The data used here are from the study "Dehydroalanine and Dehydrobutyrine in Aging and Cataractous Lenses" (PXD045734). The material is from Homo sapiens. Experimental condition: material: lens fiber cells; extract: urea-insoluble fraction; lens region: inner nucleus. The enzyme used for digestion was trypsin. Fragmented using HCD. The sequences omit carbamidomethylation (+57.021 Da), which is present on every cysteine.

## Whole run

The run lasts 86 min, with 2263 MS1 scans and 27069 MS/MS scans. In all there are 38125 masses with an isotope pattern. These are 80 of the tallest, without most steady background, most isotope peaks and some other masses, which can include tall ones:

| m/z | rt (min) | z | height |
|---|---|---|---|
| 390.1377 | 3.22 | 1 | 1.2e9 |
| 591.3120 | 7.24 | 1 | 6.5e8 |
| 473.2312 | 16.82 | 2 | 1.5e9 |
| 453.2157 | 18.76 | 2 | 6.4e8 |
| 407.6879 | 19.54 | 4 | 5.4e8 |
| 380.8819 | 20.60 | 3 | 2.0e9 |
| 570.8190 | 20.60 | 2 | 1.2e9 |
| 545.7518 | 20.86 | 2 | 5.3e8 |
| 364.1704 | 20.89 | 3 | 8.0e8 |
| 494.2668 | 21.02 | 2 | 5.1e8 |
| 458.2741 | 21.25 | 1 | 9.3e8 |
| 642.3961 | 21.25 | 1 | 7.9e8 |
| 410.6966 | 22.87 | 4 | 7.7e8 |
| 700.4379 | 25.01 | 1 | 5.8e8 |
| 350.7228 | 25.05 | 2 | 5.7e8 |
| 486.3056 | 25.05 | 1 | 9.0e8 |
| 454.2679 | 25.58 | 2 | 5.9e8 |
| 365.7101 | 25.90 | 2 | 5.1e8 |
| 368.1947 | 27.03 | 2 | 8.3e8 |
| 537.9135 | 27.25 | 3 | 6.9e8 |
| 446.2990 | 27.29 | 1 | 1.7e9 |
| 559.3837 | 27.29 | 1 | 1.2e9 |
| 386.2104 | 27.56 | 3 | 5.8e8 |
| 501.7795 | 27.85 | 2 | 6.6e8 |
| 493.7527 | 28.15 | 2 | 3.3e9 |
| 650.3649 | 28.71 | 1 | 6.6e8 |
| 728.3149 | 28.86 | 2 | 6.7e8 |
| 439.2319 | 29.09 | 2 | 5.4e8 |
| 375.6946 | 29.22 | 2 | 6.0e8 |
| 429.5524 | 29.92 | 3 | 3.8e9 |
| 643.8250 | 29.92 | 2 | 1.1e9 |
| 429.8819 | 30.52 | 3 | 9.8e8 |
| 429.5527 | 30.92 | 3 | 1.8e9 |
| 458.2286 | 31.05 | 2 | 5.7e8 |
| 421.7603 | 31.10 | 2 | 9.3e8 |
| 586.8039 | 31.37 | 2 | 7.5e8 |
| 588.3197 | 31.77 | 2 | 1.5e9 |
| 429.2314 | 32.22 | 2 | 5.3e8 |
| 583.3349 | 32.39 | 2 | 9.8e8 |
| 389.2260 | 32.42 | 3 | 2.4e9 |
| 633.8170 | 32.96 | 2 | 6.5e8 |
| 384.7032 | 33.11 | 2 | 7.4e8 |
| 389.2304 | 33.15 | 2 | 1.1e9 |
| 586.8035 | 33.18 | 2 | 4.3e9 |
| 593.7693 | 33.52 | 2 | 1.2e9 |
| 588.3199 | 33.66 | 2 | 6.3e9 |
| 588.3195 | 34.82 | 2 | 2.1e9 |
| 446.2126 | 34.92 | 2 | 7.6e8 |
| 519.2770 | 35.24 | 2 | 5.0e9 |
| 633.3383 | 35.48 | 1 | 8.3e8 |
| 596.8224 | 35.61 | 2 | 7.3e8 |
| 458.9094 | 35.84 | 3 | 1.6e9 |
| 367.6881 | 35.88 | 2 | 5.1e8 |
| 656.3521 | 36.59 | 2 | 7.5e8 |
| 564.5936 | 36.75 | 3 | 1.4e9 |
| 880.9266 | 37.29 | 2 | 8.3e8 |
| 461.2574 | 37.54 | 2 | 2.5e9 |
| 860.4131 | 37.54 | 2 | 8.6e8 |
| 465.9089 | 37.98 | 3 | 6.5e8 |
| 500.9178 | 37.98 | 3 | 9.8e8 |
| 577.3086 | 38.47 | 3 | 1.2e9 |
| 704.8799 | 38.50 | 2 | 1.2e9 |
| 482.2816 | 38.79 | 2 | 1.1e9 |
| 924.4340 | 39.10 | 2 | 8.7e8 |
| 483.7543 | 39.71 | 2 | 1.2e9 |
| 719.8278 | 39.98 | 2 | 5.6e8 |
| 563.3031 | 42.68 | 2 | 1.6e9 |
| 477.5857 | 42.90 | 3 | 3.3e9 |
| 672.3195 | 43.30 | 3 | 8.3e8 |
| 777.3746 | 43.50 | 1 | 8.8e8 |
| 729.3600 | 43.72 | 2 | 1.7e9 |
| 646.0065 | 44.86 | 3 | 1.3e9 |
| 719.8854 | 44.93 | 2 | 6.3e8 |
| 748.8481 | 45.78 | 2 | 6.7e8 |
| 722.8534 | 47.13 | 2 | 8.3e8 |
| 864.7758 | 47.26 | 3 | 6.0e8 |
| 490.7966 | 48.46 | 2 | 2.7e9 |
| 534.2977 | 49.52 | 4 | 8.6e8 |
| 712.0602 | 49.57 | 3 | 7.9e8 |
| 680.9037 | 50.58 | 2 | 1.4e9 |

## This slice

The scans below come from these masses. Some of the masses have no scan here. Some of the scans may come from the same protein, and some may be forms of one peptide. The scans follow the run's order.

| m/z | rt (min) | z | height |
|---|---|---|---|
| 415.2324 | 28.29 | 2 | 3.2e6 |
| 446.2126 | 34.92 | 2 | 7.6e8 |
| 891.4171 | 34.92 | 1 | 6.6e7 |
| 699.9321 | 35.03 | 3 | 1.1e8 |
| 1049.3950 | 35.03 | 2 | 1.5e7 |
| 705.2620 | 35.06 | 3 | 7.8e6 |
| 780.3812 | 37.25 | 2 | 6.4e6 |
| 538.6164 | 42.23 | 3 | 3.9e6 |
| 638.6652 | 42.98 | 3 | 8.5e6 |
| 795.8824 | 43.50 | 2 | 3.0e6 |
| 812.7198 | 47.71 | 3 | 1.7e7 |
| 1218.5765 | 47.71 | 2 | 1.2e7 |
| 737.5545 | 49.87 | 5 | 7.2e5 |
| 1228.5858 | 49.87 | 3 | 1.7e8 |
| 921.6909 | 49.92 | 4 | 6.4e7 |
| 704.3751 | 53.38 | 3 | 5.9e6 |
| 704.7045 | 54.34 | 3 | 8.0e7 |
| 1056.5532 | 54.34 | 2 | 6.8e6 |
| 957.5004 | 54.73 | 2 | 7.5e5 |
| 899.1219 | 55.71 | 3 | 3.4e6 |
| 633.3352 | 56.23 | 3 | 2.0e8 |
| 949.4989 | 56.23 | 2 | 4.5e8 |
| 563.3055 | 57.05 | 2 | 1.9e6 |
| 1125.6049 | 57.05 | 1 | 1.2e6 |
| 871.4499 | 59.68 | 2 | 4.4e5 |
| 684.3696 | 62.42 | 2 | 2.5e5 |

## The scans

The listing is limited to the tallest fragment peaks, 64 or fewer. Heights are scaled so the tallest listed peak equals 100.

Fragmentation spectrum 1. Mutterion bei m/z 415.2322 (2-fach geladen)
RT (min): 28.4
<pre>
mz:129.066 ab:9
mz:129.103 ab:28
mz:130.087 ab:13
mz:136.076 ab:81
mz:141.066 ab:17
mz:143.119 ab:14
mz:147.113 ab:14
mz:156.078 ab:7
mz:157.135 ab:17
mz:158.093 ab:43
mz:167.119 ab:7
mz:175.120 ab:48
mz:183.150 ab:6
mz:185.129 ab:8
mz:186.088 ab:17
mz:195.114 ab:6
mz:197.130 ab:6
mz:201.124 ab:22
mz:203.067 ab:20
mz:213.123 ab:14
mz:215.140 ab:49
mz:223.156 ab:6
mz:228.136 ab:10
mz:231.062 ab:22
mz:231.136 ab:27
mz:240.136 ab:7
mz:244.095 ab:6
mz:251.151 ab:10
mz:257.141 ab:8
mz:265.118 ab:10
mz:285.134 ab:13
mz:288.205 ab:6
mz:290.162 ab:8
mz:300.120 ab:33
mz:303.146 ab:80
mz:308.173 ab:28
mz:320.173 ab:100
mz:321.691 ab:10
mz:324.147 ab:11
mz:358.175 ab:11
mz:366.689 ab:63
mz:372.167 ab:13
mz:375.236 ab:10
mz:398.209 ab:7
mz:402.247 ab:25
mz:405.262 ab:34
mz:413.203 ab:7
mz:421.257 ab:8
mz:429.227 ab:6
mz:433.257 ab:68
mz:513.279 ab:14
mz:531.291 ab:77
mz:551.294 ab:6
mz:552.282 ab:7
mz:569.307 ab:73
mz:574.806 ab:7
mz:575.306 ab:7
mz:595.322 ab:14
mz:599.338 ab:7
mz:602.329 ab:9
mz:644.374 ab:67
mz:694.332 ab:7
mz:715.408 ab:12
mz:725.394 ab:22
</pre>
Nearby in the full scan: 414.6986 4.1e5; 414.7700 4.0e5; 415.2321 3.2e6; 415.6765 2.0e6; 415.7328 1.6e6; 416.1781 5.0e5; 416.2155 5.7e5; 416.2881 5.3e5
Putative IDs:
1) NALENIR - toss-up, 50%
2) NALENLR - toss-up, 50%
I/L variants: identical fragment masses.
From: Lambda-crystallin homolog (CRYL1, Q9Y2S2) (or a close relative)
Fragment ions for the first candidate:
a2 158.093
y1 175.120
b2 186.088
y4-H2O++ 257.141
y2 288.205
y3 402.247
y4-H2O 513.279
y4 531.291
y5 644.374
y6 715.408

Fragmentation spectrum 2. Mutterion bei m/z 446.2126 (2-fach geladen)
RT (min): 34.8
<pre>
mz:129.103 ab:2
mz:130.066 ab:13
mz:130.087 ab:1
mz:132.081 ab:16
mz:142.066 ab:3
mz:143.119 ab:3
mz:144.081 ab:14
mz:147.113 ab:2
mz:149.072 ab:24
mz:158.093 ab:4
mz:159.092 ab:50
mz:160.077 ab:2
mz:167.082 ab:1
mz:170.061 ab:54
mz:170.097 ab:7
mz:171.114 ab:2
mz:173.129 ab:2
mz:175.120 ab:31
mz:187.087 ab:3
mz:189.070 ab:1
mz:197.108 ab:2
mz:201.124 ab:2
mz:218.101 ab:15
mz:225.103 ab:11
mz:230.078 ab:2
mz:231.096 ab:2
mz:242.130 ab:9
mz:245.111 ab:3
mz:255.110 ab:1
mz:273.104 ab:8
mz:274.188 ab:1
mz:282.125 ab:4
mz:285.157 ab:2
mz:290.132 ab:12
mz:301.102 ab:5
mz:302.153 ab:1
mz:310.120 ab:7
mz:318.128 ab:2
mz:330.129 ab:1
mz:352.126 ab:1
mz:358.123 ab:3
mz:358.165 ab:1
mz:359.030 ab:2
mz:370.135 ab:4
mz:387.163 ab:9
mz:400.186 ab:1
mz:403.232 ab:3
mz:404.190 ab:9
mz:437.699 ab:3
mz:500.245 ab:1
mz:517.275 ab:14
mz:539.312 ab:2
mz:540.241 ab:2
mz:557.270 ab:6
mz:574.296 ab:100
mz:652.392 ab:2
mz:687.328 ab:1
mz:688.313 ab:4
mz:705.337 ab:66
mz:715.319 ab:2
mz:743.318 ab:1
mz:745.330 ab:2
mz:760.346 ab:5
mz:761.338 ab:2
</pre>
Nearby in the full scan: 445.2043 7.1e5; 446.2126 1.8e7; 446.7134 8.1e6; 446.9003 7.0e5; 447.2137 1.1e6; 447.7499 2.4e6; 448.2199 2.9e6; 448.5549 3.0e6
Putative IDs:
1) WMGLNDR - near certain, 99%
From: Gamma-crystallin S (CRYGS, P22914)
Fragment ions:
GL-CO internal 143.119
y1-NH3 158.093
imm. W 159.092
GL internal 171.114
y1 175.120
MG internal 189.070
ND internal 230.078
GLN internal 285.157
a2 290.132
MGL internal 302.153
b2 318.128
y3-NH3 387.163
GLND internal 400.186
y3 404.190
parent-NH3++ 437.699
y4-NH3 500.245
y4 517.275
y5-NH3 557.270
y5 574.296
y6-H2O 687.328
y6-NH3 688.313
y6 705.337

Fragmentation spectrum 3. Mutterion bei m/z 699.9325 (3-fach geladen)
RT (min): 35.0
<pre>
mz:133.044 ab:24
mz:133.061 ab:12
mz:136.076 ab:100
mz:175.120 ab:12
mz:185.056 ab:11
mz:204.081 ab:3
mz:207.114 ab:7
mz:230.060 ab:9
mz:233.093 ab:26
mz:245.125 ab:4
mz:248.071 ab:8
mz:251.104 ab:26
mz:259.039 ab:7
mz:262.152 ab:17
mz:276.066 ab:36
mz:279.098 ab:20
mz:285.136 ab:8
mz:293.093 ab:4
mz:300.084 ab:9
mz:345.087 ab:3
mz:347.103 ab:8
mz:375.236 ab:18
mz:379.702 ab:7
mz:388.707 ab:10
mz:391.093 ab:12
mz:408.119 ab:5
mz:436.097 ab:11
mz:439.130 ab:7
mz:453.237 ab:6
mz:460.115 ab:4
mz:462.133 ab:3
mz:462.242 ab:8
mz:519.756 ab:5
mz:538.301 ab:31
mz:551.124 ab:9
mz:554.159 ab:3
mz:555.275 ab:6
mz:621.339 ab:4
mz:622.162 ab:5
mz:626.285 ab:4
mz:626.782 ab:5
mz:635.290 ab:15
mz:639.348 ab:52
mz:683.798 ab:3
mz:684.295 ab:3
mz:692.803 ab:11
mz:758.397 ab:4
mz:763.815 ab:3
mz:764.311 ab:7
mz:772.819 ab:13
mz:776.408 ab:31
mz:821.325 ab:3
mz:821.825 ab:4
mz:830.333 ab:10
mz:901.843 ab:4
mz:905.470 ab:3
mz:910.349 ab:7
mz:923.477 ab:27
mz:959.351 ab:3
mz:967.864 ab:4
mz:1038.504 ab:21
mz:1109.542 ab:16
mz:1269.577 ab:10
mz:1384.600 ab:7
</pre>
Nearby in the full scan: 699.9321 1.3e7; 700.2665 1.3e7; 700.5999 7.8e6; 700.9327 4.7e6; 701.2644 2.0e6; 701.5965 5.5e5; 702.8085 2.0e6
Putative IDs:
1) YDCDCDCADFHTYLSR - near certain, 99%
From: Gamma-crystallin S (CRYGS, P22914)
Fragment ions:
imm. C(cam) 133.044
imm. Y 136.076
y1 175.120
y2-NH3 245.125
DC-CO internal 248.071
a2 251.104
y2 262.152
DC internal 276.066
b2 279.098
FH internal 285.136
DCA internal 347.103
y3 375.236
y6-H2O++ 379.702
y6++ 388.707
DCD internal 391.093
CDC internal 436.097
b3 439.130
y7-H2O++ 453.237
DCAD internal 462.133
y7++ 462.242
y8++ 519.756
y4 538.301
DCDC internal 551.124
b4 554.159
y9++ 555.275
y5-H2O 621.339
y10-H2O++ 626.285
y10-NH3++ 626.782
y10++ 635.290
y5 639.348
y11-H2O++ 683.798
y11-NH3++ 684.295
y11++ 692.803
y6-H2O 758.397
y12-H2O++ 763.815
y12-NH3++ 764.311
y12++ 772.819
y6 776.408
y13-H2O++ 821.325
y13-NH3++ 821.825
y13++ 830.333
y14-NH3++ 901.843
y7-H2O 905.470
y14++ 910.349
y7 923.477
y15-NH3++ 959.351
y15++ 967.864
y8 1038.504
y9 1109.542
y10 1269.577
y11 1384.600

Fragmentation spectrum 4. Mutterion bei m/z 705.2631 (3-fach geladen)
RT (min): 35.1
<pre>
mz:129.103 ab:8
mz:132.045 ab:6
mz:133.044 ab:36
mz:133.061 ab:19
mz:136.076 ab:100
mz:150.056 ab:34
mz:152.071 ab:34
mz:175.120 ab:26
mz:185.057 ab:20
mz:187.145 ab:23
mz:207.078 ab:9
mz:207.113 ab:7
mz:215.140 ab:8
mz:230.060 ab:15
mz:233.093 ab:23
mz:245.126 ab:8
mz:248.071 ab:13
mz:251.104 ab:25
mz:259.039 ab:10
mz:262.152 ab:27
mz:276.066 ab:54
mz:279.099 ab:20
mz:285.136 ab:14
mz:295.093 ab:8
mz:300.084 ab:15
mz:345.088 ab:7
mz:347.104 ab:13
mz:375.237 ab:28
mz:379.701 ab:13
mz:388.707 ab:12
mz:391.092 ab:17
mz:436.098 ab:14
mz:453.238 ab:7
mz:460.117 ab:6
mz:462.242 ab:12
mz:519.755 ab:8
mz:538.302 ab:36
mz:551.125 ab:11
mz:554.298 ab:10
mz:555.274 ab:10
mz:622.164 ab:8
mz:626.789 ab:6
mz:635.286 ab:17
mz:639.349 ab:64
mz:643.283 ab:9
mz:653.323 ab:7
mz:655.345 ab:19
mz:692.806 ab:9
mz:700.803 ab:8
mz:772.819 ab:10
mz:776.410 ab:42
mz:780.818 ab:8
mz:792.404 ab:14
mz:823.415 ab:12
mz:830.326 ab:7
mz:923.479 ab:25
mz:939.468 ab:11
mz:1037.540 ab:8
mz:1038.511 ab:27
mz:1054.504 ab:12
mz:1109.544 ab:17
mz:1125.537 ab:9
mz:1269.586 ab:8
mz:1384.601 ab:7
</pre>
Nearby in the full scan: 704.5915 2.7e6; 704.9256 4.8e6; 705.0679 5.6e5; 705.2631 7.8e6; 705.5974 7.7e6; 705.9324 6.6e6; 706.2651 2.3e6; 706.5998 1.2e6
Putative IDs: no confident match

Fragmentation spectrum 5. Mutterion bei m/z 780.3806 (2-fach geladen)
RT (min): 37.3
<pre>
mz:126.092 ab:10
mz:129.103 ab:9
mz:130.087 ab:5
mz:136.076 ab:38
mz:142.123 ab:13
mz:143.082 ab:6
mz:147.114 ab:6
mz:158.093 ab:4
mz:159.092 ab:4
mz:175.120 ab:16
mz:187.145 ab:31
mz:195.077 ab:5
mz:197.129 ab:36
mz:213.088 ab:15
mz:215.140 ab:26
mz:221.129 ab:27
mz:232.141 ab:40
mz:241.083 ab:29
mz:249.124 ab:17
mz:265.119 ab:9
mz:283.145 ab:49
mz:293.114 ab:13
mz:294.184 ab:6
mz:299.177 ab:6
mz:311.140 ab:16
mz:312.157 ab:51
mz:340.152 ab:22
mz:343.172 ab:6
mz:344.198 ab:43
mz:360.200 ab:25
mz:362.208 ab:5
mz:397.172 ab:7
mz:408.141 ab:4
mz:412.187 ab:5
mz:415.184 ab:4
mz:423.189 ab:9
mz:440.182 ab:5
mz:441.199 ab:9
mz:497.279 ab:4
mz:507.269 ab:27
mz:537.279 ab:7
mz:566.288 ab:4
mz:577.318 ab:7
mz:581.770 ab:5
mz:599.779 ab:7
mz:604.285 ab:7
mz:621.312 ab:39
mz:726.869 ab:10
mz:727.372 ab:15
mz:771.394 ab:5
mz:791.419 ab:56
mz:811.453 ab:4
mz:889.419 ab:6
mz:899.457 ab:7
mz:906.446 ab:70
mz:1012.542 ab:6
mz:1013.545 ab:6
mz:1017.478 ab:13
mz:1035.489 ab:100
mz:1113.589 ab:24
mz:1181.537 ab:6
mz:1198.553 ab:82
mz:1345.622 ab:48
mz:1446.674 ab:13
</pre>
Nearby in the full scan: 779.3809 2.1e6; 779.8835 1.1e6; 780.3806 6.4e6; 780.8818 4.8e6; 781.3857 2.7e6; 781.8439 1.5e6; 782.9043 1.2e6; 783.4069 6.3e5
Putative IDs:
1) ITFYEDK(ac)NFQGR - very likely, 90%
From: Gamma-crystallin S (CRYGS, P22914)
Fragment ions:
imm. K(ac)-NH3 126.092
imm. Y 136.076
y1-NH3 158.093
y1 175.120
a2 187.145
b2-H2O 197.129
b2 215.140
TF-CO internal 221.129
y2 232.141
TF internal 249.124
YE-CO internal 265.119
FY-CO internal 283.145
YE internal 293.114
FY internal 311.140
y3-NH3 343.172
b3-H2O 344.198
y3 360.200
b3 362.208
EDK(ac)-H2O internal 397.172
YED internal 408.141
TFY internal 412.187
EDK(ac) internal 415.184
FYE internal 440.182
y4 507.269
y9++ 599.779
y5-NH3 604.285
y5 621.312
y6 791.419
y7-NH3 889.419
y7 906.446
y8-H2O 1017.478
y8 1035.489
y9-NH3 1181.537
y9 1198.553
y10 1345.622
y11 1446.674

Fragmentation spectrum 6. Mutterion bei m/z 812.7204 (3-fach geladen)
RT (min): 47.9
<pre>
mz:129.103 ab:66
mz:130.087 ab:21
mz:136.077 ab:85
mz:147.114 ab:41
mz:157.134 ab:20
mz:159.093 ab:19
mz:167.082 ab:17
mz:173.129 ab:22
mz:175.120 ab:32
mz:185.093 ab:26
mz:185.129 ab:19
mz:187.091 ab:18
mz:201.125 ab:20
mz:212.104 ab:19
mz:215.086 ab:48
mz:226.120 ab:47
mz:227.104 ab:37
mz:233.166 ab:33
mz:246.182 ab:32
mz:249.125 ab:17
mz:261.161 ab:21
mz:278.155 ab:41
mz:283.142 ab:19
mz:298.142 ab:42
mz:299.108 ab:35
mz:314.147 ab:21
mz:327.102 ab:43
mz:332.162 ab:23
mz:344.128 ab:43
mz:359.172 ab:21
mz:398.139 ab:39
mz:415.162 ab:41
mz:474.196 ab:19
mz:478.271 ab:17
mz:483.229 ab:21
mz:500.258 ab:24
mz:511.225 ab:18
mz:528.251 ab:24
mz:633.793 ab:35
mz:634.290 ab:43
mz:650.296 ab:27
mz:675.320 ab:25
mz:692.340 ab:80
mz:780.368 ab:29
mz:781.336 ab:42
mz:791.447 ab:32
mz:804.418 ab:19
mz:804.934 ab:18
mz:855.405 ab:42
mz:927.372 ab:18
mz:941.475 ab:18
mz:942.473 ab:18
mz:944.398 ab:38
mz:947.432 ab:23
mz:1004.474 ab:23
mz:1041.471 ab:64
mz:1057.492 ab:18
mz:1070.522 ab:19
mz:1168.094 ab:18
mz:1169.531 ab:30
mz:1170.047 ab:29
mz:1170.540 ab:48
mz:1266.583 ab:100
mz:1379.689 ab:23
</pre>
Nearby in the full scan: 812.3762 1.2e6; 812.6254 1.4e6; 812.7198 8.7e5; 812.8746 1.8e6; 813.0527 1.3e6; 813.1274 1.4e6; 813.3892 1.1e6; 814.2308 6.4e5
Putative IDs:
1) PNFAGYMYILPQGEYPEYQR - near certain, 99%
From: Gamma-crystallin S (CRYGS, P22914)
Fragment ions:
imm. Y 136.077
y1 175.120
b2 212.104
PQG internal 283.142
b3 359.172
y10++ 633.793
y10++ isotope 634.290
b6 650.296
y5-NH3 675.320
y5 692.340
y19+++ 780.368
b7 781.336
y6 855.405
b8-NH3 927.372
b8 944.398
y8 1041.471
b9 1057.492
y9 1169.531
y19++ 1170.047
y19++ isotope 1170.540
y10 1266.583

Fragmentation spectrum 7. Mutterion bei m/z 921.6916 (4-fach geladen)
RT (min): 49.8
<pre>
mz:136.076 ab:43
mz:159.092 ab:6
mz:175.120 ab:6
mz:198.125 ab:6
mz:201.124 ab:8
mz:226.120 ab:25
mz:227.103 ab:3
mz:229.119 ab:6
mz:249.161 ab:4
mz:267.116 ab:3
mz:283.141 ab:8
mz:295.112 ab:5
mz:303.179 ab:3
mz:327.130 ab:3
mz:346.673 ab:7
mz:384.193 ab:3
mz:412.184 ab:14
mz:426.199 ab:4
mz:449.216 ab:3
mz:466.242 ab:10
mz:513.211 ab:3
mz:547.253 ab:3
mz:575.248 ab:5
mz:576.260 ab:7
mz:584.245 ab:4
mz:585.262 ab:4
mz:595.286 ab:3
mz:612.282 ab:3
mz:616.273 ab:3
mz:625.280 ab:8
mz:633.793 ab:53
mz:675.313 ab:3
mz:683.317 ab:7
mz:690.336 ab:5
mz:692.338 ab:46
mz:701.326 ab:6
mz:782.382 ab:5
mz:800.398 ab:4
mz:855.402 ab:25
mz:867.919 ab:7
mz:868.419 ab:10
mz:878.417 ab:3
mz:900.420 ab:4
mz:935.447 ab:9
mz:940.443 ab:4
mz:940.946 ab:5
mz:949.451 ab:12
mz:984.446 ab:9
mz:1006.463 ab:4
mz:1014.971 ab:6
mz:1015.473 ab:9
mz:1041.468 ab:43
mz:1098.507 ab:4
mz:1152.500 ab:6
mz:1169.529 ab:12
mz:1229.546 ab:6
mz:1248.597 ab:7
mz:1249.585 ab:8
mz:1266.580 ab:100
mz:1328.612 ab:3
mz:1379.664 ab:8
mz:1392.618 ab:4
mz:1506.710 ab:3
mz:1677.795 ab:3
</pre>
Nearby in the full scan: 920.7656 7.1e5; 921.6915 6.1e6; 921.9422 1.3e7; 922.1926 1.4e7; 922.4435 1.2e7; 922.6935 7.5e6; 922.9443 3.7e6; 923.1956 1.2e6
Compared with scan 6, this peptide measures about 1247.60 Da heavier. The peaks in common include that scan's y1, y5, y6, y8, y9, y10 and y10++.
Putative IDs:
1) VEGGTWAVYERPNFAGYMYILPQGEYPEYQR - near certain, 99%
From: Gamma-crystallin S (CRYGS, P22914)
Fragment ions:
imm. Y 136.076
imm. W 159.092
y1 175.120
PQ-CO internal 198.125
a2 201.124
PQ internal 226.120
PE internal 227.103
b2 229.119
YM-CO internal 267.116
PQG internal 283.141
YM internal 295.112
y2 303.179
y5++ 346.673
PQGE internal 412.184
b5-H2O 426.199
y3-NH3 449.216
y3 466.242
PQGEY internal 575.248
y9-H2O++ 576.260
y9++ 585.262
y4 595.286
b6-H2O 612.282
y10-NH3++ 625.280
y10++ 633.793
y5-NH3 675.313
b7-H2O 683.317
y11++ 690.336
y5 692.338
b7 701.326
b8-H2O 782.382
b8 800.398
y6 855.402
b16++ 867.919
b16++ isotope 868.419
b17-H2O++ 940.443
b17-H2O++ isotope 940.946
b17++ 949.451
y7 984.446
b18-NH3++ 1006.463
b18++ 1014.971
b18++ isotope 1015.473
y8 1041.468
y9-NH3 1152.500
y9 1169.529
b11 1248.597
y10 1266.580
y11 1379.664
b15 1677.795

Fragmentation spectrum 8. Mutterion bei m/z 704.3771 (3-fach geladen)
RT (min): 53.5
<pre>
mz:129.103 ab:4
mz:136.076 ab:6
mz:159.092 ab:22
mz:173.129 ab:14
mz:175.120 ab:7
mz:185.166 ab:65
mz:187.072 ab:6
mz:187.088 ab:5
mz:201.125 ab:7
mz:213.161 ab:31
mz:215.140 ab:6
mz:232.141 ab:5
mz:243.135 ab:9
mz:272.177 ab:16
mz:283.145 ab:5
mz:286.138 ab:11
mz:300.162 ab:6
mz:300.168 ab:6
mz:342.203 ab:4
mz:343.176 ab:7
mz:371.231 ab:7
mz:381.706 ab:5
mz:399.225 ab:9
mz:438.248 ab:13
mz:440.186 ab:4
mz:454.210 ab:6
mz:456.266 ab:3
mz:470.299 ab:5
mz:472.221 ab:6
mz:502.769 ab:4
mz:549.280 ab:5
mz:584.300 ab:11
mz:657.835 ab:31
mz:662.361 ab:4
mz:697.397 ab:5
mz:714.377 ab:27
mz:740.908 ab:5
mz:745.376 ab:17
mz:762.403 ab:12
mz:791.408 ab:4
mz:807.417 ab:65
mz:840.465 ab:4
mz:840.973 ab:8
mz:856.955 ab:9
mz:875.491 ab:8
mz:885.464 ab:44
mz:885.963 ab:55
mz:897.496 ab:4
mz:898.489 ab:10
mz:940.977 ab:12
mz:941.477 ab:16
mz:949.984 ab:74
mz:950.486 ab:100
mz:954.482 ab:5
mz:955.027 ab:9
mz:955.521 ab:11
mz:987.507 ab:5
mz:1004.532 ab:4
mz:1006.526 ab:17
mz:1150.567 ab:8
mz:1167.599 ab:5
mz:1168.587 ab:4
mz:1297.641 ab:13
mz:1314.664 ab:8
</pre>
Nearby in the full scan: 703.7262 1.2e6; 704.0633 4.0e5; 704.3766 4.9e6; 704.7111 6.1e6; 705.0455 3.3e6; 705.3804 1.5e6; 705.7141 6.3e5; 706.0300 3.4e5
Putative IDs:
1) VLEGVWIFYELPNYRGR - near certain, 99%
From: Gamma-crystallin S (CRYGS, P22914)
Fragment ions:
imm. Y 136.076
imm. W 159.092
y1 175.120
a2 185.166
EG internal 187.072
b2 213.161
LE-CO internal 215.140
y2 232.141
LE internal 243.135
b3 342.203
GVW internal 343.176
a4 371.231
y6++ 381.706
b4 399.225
y7++ 438.248
FYE internal 440.186
GVWI internal 456.266
EGVW internal 472.221
y8++ 502.769
y9++ 584.300
y10++ 657.835
y11++ 714.377
y6-NH3 745.376
y6 762.403
y12++ 807.417
y13++ 856.955
y7 875.491
y14++ 885.464
y14++ isotope 885.963
y15-H2O++ 940.977
y15-NH3++ 941.477
y15++ 949.984
y15++ isotope 950.486
y8-NH3 987.507
y8 1004.532
y16++ 1006.526
y9-NH3 1150.567
y9 1167.599
y10-NH3 1297.641
y10 1314.664

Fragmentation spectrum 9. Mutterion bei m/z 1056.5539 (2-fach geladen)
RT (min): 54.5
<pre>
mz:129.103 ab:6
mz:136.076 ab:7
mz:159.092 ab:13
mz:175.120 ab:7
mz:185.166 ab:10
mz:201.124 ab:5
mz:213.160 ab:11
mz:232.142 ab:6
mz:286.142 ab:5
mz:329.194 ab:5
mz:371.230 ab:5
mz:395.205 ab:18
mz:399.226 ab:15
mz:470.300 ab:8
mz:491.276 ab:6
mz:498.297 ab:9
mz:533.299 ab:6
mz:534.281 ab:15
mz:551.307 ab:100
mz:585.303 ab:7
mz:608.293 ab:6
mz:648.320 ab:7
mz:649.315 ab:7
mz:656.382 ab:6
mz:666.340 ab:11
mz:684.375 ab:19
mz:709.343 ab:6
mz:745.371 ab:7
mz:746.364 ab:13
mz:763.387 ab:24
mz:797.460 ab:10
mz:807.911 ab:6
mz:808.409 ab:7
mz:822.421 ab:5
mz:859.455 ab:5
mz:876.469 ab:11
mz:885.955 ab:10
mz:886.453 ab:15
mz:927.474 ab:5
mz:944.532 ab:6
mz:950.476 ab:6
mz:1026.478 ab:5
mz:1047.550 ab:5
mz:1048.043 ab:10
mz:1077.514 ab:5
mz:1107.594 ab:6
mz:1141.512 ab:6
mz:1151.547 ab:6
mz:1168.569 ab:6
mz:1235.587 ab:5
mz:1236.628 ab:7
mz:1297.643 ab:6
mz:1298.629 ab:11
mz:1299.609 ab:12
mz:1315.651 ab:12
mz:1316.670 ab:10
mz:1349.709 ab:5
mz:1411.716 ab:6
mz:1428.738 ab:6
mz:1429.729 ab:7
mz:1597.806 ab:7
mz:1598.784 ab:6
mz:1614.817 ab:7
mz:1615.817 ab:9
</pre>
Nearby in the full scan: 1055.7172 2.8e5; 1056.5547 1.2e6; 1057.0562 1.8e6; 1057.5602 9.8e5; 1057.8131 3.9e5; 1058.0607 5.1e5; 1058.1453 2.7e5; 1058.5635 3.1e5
Compared with scan 8, the neutral mass is about 0.98 Da heavier. Shared peaks include that scan's b2, b4, y1 and y2. Shifted by that mass, divided by the ion's charge: scan 8's y6 to 763.387, y7 to 876.469, y9 to 1168.569, y10 to 1315.651, y12++ to 807.911.
Putative IDs:
1) VLEGVWIFYELPN(deam)YRGR - near certain, 99%
From: Gamma-crystallin S (CRYGS, P22914)
Fragment ions:
imm. Y 136.076
imm. W 159.092
y1 175.120
a2 185.166
b2 213.160
y2 232.142
EGV internal 286.142
a4 371.230
b4 399.226
a5 470.300
b5 498.297
y4-H2O 533.299
y4-NH3 534.281
y4 551.307
y5-NH3 649.315
a6 656.382
y5 666.340
b6 684.375
y6-NH3 746.364
y6 763.387
b7 797.460
y12++ 807.911
y12++ isotope 808.409
y7-NH3 859.455
y7 876.469
y14++ 885.955
y14++ isotope 886.453
b8 944.532
y15++ 950.476
parent-H2O++ 1047.550
parent-NH3++ 1048.043
b9 1107.594
y9-NH3 1151.547
y9 1168.569
b10 1236.628
y10-H2O 1297.643
y10-NH3 1298.629
y10 1315.651
b11 1349.709
y11-NH3 1411.716
y11 1428.738
y11 isotope 1429.729
y12-NH3 1597.806
y12 1614.817
y12 isotope 1615.817

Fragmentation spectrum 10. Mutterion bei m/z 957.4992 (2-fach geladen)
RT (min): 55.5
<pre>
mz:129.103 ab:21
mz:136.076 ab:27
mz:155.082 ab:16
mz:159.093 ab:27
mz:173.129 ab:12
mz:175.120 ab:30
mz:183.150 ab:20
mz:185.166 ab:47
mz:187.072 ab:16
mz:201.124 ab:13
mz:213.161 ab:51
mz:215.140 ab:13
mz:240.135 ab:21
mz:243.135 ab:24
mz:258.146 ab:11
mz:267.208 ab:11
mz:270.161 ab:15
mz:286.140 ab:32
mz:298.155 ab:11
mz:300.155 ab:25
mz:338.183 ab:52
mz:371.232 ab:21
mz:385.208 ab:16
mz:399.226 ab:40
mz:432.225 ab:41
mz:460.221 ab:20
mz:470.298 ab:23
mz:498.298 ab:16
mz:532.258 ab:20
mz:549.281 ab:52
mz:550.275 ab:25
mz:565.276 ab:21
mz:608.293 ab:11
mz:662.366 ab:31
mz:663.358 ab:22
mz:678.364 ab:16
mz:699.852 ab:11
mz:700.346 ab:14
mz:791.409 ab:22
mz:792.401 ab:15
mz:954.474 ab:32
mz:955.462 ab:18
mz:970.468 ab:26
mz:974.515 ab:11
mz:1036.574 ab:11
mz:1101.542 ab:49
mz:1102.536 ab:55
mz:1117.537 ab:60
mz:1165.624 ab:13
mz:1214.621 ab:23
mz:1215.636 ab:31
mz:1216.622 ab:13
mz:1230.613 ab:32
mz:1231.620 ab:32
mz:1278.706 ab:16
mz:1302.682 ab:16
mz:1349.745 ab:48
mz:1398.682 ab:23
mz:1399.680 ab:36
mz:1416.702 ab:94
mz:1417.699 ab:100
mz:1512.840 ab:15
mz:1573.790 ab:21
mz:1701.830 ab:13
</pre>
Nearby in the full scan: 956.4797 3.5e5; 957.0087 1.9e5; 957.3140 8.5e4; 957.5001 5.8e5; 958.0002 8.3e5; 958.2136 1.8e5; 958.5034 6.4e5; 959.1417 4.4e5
Relative to scan 8, the neutral mass is about 197.13 Da lighter. Recurring here: scan 8's b2, b4 and y1.
Putative IDs:
1) VLEGVW(ox)IFYELPNYR - likely, 70%
From: Gamma-crystallin S (CRYGS, P22914), if the peptide is right
Fragment ions:
imm. Y 136.076
imm. W 159.093
y1 175.120
a2 185.166
EG internal 187.072
b2 213.161
LE-CO internal 215.140
LE internal 243.135
EGV internal 286.140
LEG internal 300.155
y2 338.183
a4 371.232
b4 399.226
a5 470.298
b5 498.298
y4-NH3 532.258
y4 549.281
y5 662.366
y10-H2O++ 699.852
y10-NH3++ 700.346
y6 791.409
y7 954.474
y8 1101.542
y8 isotope 1102.536
y9 1214.621
y10-H2O 1398.682
y10-NH3 1399.680
y10 1416.702
y10 isotope 1417.699
y13 1701.830

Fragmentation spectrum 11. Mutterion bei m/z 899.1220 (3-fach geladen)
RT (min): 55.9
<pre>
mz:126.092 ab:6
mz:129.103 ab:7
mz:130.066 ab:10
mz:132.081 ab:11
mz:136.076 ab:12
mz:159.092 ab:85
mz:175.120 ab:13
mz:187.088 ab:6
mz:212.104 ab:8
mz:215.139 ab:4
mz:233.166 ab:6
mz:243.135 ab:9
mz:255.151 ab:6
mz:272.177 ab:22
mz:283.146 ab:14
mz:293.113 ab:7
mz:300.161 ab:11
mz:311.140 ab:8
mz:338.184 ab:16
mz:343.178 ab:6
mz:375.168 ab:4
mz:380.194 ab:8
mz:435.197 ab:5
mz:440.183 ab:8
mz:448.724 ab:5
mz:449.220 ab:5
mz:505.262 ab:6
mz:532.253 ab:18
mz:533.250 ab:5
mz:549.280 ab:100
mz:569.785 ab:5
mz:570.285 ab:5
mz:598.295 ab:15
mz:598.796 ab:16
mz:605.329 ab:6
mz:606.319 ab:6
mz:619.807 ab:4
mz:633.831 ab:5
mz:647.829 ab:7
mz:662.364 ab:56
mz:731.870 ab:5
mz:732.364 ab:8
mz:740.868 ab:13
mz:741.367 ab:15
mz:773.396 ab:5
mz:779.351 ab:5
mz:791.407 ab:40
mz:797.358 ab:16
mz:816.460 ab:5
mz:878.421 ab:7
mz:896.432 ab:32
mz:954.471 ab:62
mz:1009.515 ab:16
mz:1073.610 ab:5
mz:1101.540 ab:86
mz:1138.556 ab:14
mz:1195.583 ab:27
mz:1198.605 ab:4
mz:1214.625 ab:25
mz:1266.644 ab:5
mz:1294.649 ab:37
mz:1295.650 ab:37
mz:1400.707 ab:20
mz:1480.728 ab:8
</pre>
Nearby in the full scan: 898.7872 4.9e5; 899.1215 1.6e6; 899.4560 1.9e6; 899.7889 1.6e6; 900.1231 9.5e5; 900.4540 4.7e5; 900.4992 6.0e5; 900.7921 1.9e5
Putative IDs:
1) EIHSCK(carb)VLEGVWIFYELPNYR - likely, 80%
From: Gamma-crystallin S (CRYGS, P22914), if the peptide is right
Fragment ions:
imm. Y 136.076
imm. W 159.092
y1 175.120
PN internal 212.104
a2 215.139
b2 243.135
FY-CO internal 283.146
YE internal 293.113
FY internal 311.140
y2 338.184
GVW internal 343.178
PNY internal 375.168
b3 380.194
y3-NH3 435.197
FYE internal 440.183
b7++ 449.220
y4-NH3 532.253
y4 549.280
b9++ 570.285
b10++ 598.796
y5 662.364
b12-H2O++ 732.364
b12++ 741.367
y6-H2O 773.396
y6 791.407
y7 954.471
y8 1101.540
y9 1214.625
b11 1295.650
y10 1400.707

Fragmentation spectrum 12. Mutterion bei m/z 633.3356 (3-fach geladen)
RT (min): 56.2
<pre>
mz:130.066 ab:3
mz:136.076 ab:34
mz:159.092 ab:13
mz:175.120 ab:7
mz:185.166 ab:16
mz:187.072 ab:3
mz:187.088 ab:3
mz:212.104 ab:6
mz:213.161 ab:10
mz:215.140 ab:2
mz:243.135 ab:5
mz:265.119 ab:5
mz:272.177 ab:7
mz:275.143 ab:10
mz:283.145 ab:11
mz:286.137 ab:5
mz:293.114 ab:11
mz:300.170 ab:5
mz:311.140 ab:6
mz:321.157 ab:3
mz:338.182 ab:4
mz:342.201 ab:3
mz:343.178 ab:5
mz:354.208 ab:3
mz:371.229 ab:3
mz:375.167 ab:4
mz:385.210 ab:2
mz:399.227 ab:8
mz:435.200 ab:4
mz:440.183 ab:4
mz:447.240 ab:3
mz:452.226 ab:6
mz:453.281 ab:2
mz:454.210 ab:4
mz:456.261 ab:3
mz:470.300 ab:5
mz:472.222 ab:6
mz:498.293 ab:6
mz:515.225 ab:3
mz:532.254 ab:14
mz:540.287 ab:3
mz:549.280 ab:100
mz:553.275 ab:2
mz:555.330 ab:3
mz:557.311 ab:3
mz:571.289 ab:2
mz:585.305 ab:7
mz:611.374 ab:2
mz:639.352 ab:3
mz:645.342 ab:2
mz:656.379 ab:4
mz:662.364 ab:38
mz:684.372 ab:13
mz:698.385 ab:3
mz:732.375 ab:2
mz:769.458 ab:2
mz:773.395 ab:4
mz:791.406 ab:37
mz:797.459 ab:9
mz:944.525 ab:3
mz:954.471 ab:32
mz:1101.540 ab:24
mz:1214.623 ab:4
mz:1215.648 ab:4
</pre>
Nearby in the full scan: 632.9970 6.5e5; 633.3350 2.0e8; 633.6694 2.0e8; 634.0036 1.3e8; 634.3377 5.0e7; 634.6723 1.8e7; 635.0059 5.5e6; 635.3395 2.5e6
Against scan 8, this peptide measures about 213.12 Da lighter. Recurring here: that scan's b2, b3, b4 and y1. Shifted by that mass, divided by the ion's charge: scan 8's y6 to 549.280 (y4 here), y6++ to 275.143 (y4++ here), y7 to 662.364 (y5 here), y8 to 791.406 (y6 here), y9 to 954.471 (y7 here).
Putative IDs:
1) VLEGVWIFYELPNYR - near certain, 99%
From: Gamma-crystallin S (CRYGS, P22914)
Fragment ions:
imm. Y 136.076
imm. W 159.092
y1 175.120
a2 185.166
EG internal 187.072
PN internal 212.104
b2 213.161
LE-CO internal 215.140
LE internal 243.135
YE-CO internal 265.119
WI-CO internal 272.177
y4++ 275.143
FY-CO internal 283.145
YE internal 293.114
WI internal 300.170
FY internal 311.140
y2-NH3 321.157
y2 338.182
b3 342.201
GVW internal 343.178
a4 371.229
PNY internal 375.167
b4 399.227
y3-NH3 435.200
FYE internal 440.183
WIF internal 447.240
y3 452.226
GVWI internal 456.261
a5 470.300
EGVW internal 472.222
b5 498.293
y4-NH3 532.254
y4 549.280
y5-NH3 645.342
a6 656.379
y5 662.364
b6 684.372
a7 769.458
y6-H2O 773.395
y6 791.406
b7 797.459
b8 944.525
y7 954.471
y8 1101.540
y9 1214.623

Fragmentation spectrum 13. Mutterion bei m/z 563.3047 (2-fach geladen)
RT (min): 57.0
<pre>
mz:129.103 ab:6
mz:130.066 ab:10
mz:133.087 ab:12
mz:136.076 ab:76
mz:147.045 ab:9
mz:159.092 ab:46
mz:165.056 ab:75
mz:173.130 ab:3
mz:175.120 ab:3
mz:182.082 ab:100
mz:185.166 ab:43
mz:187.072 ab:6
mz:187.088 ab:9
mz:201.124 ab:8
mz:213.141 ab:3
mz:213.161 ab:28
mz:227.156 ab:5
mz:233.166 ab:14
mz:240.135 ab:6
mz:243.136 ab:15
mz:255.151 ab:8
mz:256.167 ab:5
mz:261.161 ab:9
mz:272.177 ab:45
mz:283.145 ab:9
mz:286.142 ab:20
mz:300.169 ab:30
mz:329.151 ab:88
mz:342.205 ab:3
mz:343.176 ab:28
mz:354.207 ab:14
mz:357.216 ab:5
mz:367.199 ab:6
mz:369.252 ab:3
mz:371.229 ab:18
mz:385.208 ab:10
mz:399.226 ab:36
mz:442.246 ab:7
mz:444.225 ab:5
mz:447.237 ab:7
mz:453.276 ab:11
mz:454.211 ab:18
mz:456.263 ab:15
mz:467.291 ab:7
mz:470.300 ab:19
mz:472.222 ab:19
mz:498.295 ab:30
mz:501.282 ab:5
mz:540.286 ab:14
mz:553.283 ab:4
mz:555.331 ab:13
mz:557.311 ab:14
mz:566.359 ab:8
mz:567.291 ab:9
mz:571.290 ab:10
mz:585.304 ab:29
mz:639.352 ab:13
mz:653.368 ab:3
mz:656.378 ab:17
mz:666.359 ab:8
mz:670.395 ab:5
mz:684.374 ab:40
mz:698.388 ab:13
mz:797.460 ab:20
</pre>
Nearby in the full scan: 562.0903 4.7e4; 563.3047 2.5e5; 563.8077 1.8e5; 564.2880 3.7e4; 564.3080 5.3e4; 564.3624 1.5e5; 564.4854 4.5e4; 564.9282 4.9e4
Compared with scan 12, the neutral mass is about 772.39 Da lighter. The peaks in common include scan 12's b2, b3, b4, b5, b6 and b7. Shifted by that mass: that scan's y7 to 182.082 (y1 here), y8 to 329.151 (y2 here).
Putative IDs:
1) VLEGVWIFY - near certain, 99%
From: Gamma-crystallin S (CRYGS, P22914)
Fragment ions:
imm. Y 136.076
imm. W 159.092
y1 182.082
a2 185.166
EG internal 187.072
b2 213.161
IF-CO internal 233.166
LE internal 243.136
IF internal 261.161
EGV internal 286.142
y2 329.151
b3 342.205
GVW internal 343.176
a4 371.229
b4 399.226
GVWI internal 456.263
a5 470.300
EGVW internal 472.222
b5 498.295
a6 656.378
b6-H2O 666.359
b6 684.374
b7 797.460

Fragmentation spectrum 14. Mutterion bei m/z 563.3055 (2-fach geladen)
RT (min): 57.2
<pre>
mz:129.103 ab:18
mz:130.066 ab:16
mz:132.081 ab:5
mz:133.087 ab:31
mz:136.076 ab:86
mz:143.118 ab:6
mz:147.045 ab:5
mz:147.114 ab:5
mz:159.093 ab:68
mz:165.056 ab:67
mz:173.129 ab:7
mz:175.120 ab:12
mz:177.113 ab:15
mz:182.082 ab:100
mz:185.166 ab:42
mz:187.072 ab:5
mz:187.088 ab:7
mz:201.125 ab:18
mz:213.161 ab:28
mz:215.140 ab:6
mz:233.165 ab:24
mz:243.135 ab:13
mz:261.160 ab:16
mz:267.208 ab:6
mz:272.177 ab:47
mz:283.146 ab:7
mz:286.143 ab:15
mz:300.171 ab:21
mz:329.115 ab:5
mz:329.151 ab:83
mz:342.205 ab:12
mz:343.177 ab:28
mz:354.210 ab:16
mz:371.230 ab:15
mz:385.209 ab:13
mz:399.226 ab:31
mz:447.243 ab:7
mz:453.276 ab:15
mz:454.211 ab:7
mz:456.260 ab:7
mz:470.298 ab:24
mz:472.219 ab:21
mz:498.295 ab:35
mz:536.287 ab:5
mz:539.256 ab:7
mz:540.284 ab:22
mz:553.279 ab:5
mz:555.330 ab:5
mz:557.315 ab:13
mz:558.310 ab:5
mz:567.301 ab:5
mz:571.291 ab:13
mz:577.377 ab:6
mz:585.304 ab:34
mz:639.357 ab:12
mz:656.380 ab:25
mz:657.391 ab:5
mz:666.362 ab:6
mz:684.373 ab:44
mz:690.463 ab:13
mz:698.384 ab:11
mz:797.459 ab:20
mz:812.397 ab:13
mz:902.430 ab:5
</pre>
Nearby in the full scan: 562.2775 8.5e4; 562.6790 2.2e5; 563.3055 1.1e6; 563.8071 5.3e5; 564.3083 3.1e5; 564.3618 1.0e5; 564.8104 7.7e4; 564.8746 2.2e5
Same precursor as scan 13 and at about the same time. Shared peaks include that scan's b2, b3, b4, b5, b6, b7, y1 and y2.
Putative IDs:
1) VLEGVWIFY - near certain, 99%
From: Gamma-crystallin S (CRYGS, P22914)
Fragment ions:
imm. Y 136.076
imm. W 159.093
y1 182.082
a2 185.166
EG internal 187.072
b2 213.161
LE-CO internal 215.140
IF-CO internal 233.165
LE internal 243.135
IF internal 261.160
WI-CO internal 272.177
EGV internal 286.143
WI internal 300.171
y2 329.151
b3 342.205
GVW internal 343.177
a4 371.230
b4 399.226
WIF internal 447.243
GVWI internal 456.260
a5 470.298
EGVW internal 472.219
b5 498.295
a6 656.380
b6-H2O 666.362
b6 684.373
b7 797.459

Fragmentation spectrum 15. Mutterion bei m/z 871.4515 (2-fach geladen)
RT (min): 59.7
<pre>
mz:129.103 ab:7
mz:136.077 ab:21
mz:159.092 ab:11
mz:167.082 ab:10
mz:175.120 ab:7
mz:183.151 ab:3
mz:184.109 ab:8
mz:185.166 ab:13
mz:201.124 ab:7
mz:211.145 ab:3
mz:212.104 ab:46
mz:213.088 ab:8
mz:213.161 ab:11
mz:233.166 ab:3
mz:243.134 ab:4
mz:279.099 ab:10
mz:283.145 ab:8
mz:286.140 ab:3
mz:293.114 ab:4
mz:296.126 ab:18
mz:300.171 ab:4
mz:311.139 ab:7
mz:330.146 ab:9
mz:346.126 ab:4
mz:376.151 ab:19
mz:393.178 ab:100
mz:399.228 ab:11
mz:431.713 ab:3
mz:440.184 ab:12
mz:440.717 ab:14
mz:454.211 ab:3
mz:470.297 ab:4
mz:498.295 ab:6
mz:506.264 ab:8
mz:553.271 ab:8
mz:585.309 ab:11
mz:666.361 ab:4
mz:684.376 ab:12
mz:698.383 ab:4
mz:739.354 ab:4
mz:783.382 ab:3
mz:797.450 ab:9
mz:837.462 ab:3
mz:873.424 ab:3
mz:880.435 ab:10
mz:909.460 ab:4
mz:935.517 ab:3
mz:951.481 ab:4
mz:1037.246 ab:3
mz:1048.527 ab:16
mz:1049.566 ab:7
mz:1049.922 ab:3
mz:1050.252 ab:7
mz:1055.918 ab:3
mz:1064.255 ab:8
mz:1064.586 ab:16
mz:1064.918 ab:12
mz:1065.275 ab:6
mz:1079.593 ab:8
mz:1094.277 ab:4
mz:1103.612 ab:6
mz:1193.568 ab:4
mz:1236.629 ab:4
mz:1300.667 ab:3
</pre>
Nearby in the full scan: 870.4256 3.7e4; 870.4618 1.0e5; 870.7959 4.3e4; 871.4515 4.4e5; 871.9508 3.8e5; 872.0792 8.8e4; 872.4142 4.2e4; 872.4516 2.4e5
Relative to scan 12, this peptide measures about 156.10 Da lighter. The peaks in common include scan 12's b2, b4, b5 and b6. Moved by the same mass: that scan's y3 to 296.126 (y2 here), y4 to 393.178 (y3 here), y5 to 506.264 (y4 here).
Putative IDs:
1) VLEGVWIFYELPNY - near certain, 99%
From: Gamma-crystallin S (CRYGS, P22914)
Fragment ions:
imm. Y 136.077
imm. W 159.092
LP-CO internal 183.151
PN-CO internal 184.109
a2 185.166
LP internal 211.145
PN internal 212.104
b2 213.161
LE internal 243.134
y2-NH3 279.099
FY-CO internal 283.145
EGV internal 286.140
YE internal 293.114
y2 296.126
WI internal 300.171
FY internal 311.139
y3-NH3 376.151
y3 393.178
b4 399.228
FYE internal 440.184
a5 470.297
b5 498.295
y4 506.264
IFYE internal 553.271
b6-H2O 666.361
b6 684.376
b10 1236.629

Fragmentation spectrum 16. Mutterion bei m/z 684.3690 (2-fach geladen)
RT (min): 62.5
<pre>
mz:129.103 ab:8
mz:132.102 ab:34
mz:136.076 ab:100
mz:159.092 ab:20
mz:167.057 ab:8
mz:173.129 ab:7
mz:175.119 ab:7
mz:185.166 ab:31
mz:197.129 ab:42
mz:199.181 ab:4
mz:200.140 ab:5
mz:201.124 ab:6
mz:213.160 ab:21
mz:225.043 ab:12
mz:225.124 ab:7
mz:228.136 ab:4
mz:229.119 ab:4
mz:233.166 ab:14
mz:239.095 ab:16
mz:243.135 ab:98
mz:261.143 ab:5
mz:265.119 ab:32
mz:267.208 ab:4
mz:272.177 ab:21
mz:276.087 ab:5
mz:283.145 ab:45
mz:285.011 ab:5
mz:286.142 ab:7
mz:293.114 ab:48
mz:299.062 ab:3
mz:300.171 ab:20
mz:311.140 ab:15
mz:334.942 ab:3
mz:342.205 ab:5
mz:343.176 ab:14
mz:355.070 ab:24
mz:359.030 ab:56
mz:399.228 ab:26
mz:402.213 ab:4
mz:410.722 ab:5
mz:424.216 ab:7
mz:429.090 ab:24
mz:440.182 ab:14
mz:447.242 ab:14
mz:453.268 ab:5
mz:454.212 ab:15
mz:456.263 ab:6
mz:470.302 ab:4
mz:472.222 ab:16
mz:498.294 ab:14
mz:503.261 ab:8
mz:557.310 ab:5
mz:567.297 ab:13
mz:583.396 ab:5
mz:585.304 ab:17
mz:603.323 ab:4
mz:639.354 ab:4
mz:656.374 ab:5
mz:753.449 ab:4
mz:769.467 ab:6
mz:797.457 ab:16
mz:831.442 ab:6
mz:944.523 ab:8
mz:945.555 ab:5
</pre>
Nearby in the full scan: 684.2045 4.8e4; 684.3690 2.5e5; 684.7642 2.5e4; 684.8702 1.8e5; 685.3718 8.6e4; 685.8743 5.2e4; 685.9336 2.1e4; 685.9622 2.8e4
Relative to scan 14, this peptide measures about 242.13 Da heavier. Shared peaks include that scan's b2, b3, b4, b5 and b7. Shifted by that mass: that scan's y1 to 424.216 (y3 here).
Putative IDs:
1) VLEGVWIFYEL - near certain, 99%
From: Gamma-crystallin S (CRYGS, P22914)
Fragment ions:
y1 132.102
imm. Y 136.076
imm. W 159.092
a2 185.166
b2 213.160
y2-H2O 243.135
y2 261.143
EGV internal 286.142
b3 342.205
GVW internal 343.176
b4 399.228
y3 424.216
FYE internal 440.182
WIF internal 447.242
GVWI internal 456.263
a5 470.302
EGVW internal 472.222
b5 498.294
a7 769.467
b7 797.457
b8 944.523

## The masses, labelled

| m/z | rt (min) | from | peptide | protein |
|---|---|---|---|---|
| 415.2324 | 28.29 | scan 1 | NALENIR (I or L uncertain) | CRYL1 (or a close relative) |
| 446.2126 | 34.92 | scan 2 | WMGLNDR | CRYGS |
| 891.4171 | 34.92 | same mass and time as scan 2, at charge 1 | WMGLNDR | CRYGS |
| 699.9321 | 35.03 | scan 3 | YDCDCDCADFHTYLSR | CRYGS |
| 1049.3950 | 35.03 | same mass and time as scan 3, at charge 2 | YDCDCDCADFHTYLSR | CRYGS |
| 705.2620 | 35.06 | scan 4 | no label | - |
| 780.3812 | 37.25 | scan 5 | ITFYEDK(ac)NFQGR | CRYGS |
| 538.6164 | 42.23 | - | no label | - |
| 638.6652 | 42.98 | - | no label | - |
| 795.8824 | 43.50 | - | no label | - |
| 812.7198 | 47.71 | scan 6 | PNFAGYMYILPQGEYPEYQR | CRYGS |
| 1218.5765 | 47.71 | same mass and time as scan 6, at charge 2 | PNFAGYMYILPQGEYPEYQR | CRYGS |
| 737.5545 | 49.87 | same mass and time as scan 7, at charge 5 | VEGGTWAVYERPNFAGYMYILPQGEYPEYQR | CRYGS |
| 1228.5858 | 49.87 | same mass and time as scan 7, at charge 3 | VEGGTWAVYERPNFAGYMYILPQGEYPEYQR | CRYGS |
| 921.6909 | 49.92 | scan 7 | VEGGTWAVYERPNFAGYMYILPQGEYPEYQR | CRYGS |
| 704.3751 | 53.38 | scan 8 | VLEGVWIFYELPNYRGR | CRYGS |
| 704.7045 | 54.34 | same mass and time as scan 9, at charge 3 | VLEGVWIFYELPN(deam)YRGR | CRYGS |
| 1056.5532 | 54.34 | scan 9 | VLEGVWIFYELPN(deam)YRGR | CRYGS |
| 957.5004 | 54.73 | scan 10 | VLEGVW(ox)IFYELPNYR (uncertain) | CRYGS, if the peptide is right |
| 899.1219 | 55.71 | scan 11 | EIHSCK(carb)VLEGVWIFYELPNYR (uncertain) | CRYGS, if the peptide is right |
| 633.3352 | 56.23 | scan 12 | VLEGVWIFYELPNYR | CRYGS |
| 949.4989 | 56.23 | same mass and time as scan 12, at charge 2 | VLEGVWIFYELPNYR | CRYGS |
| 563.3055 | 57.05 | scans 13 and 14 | VLEGVWIFY | CRYGS |
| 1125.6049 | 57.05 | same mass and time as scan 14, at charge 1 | VLEGVWIFY | CRYGS |
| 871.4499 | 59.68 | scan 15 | VLEGVWIFYELPNY | CRYGS |
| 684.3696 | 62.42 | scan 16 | VLEGVWIFYEL | CRYGS |

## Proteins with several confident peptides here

- Scans 2, 3, 5, 6, 7, 8, 9, 12, 13, 14, 15 and 16: 10 peptides of Gamma-crystallin S (CRYGS, P22914). These scans cover residues 8-19, 21-36, 42-79 and 132-148 of its 178 residues. Scans 10 and 11 may belong here too.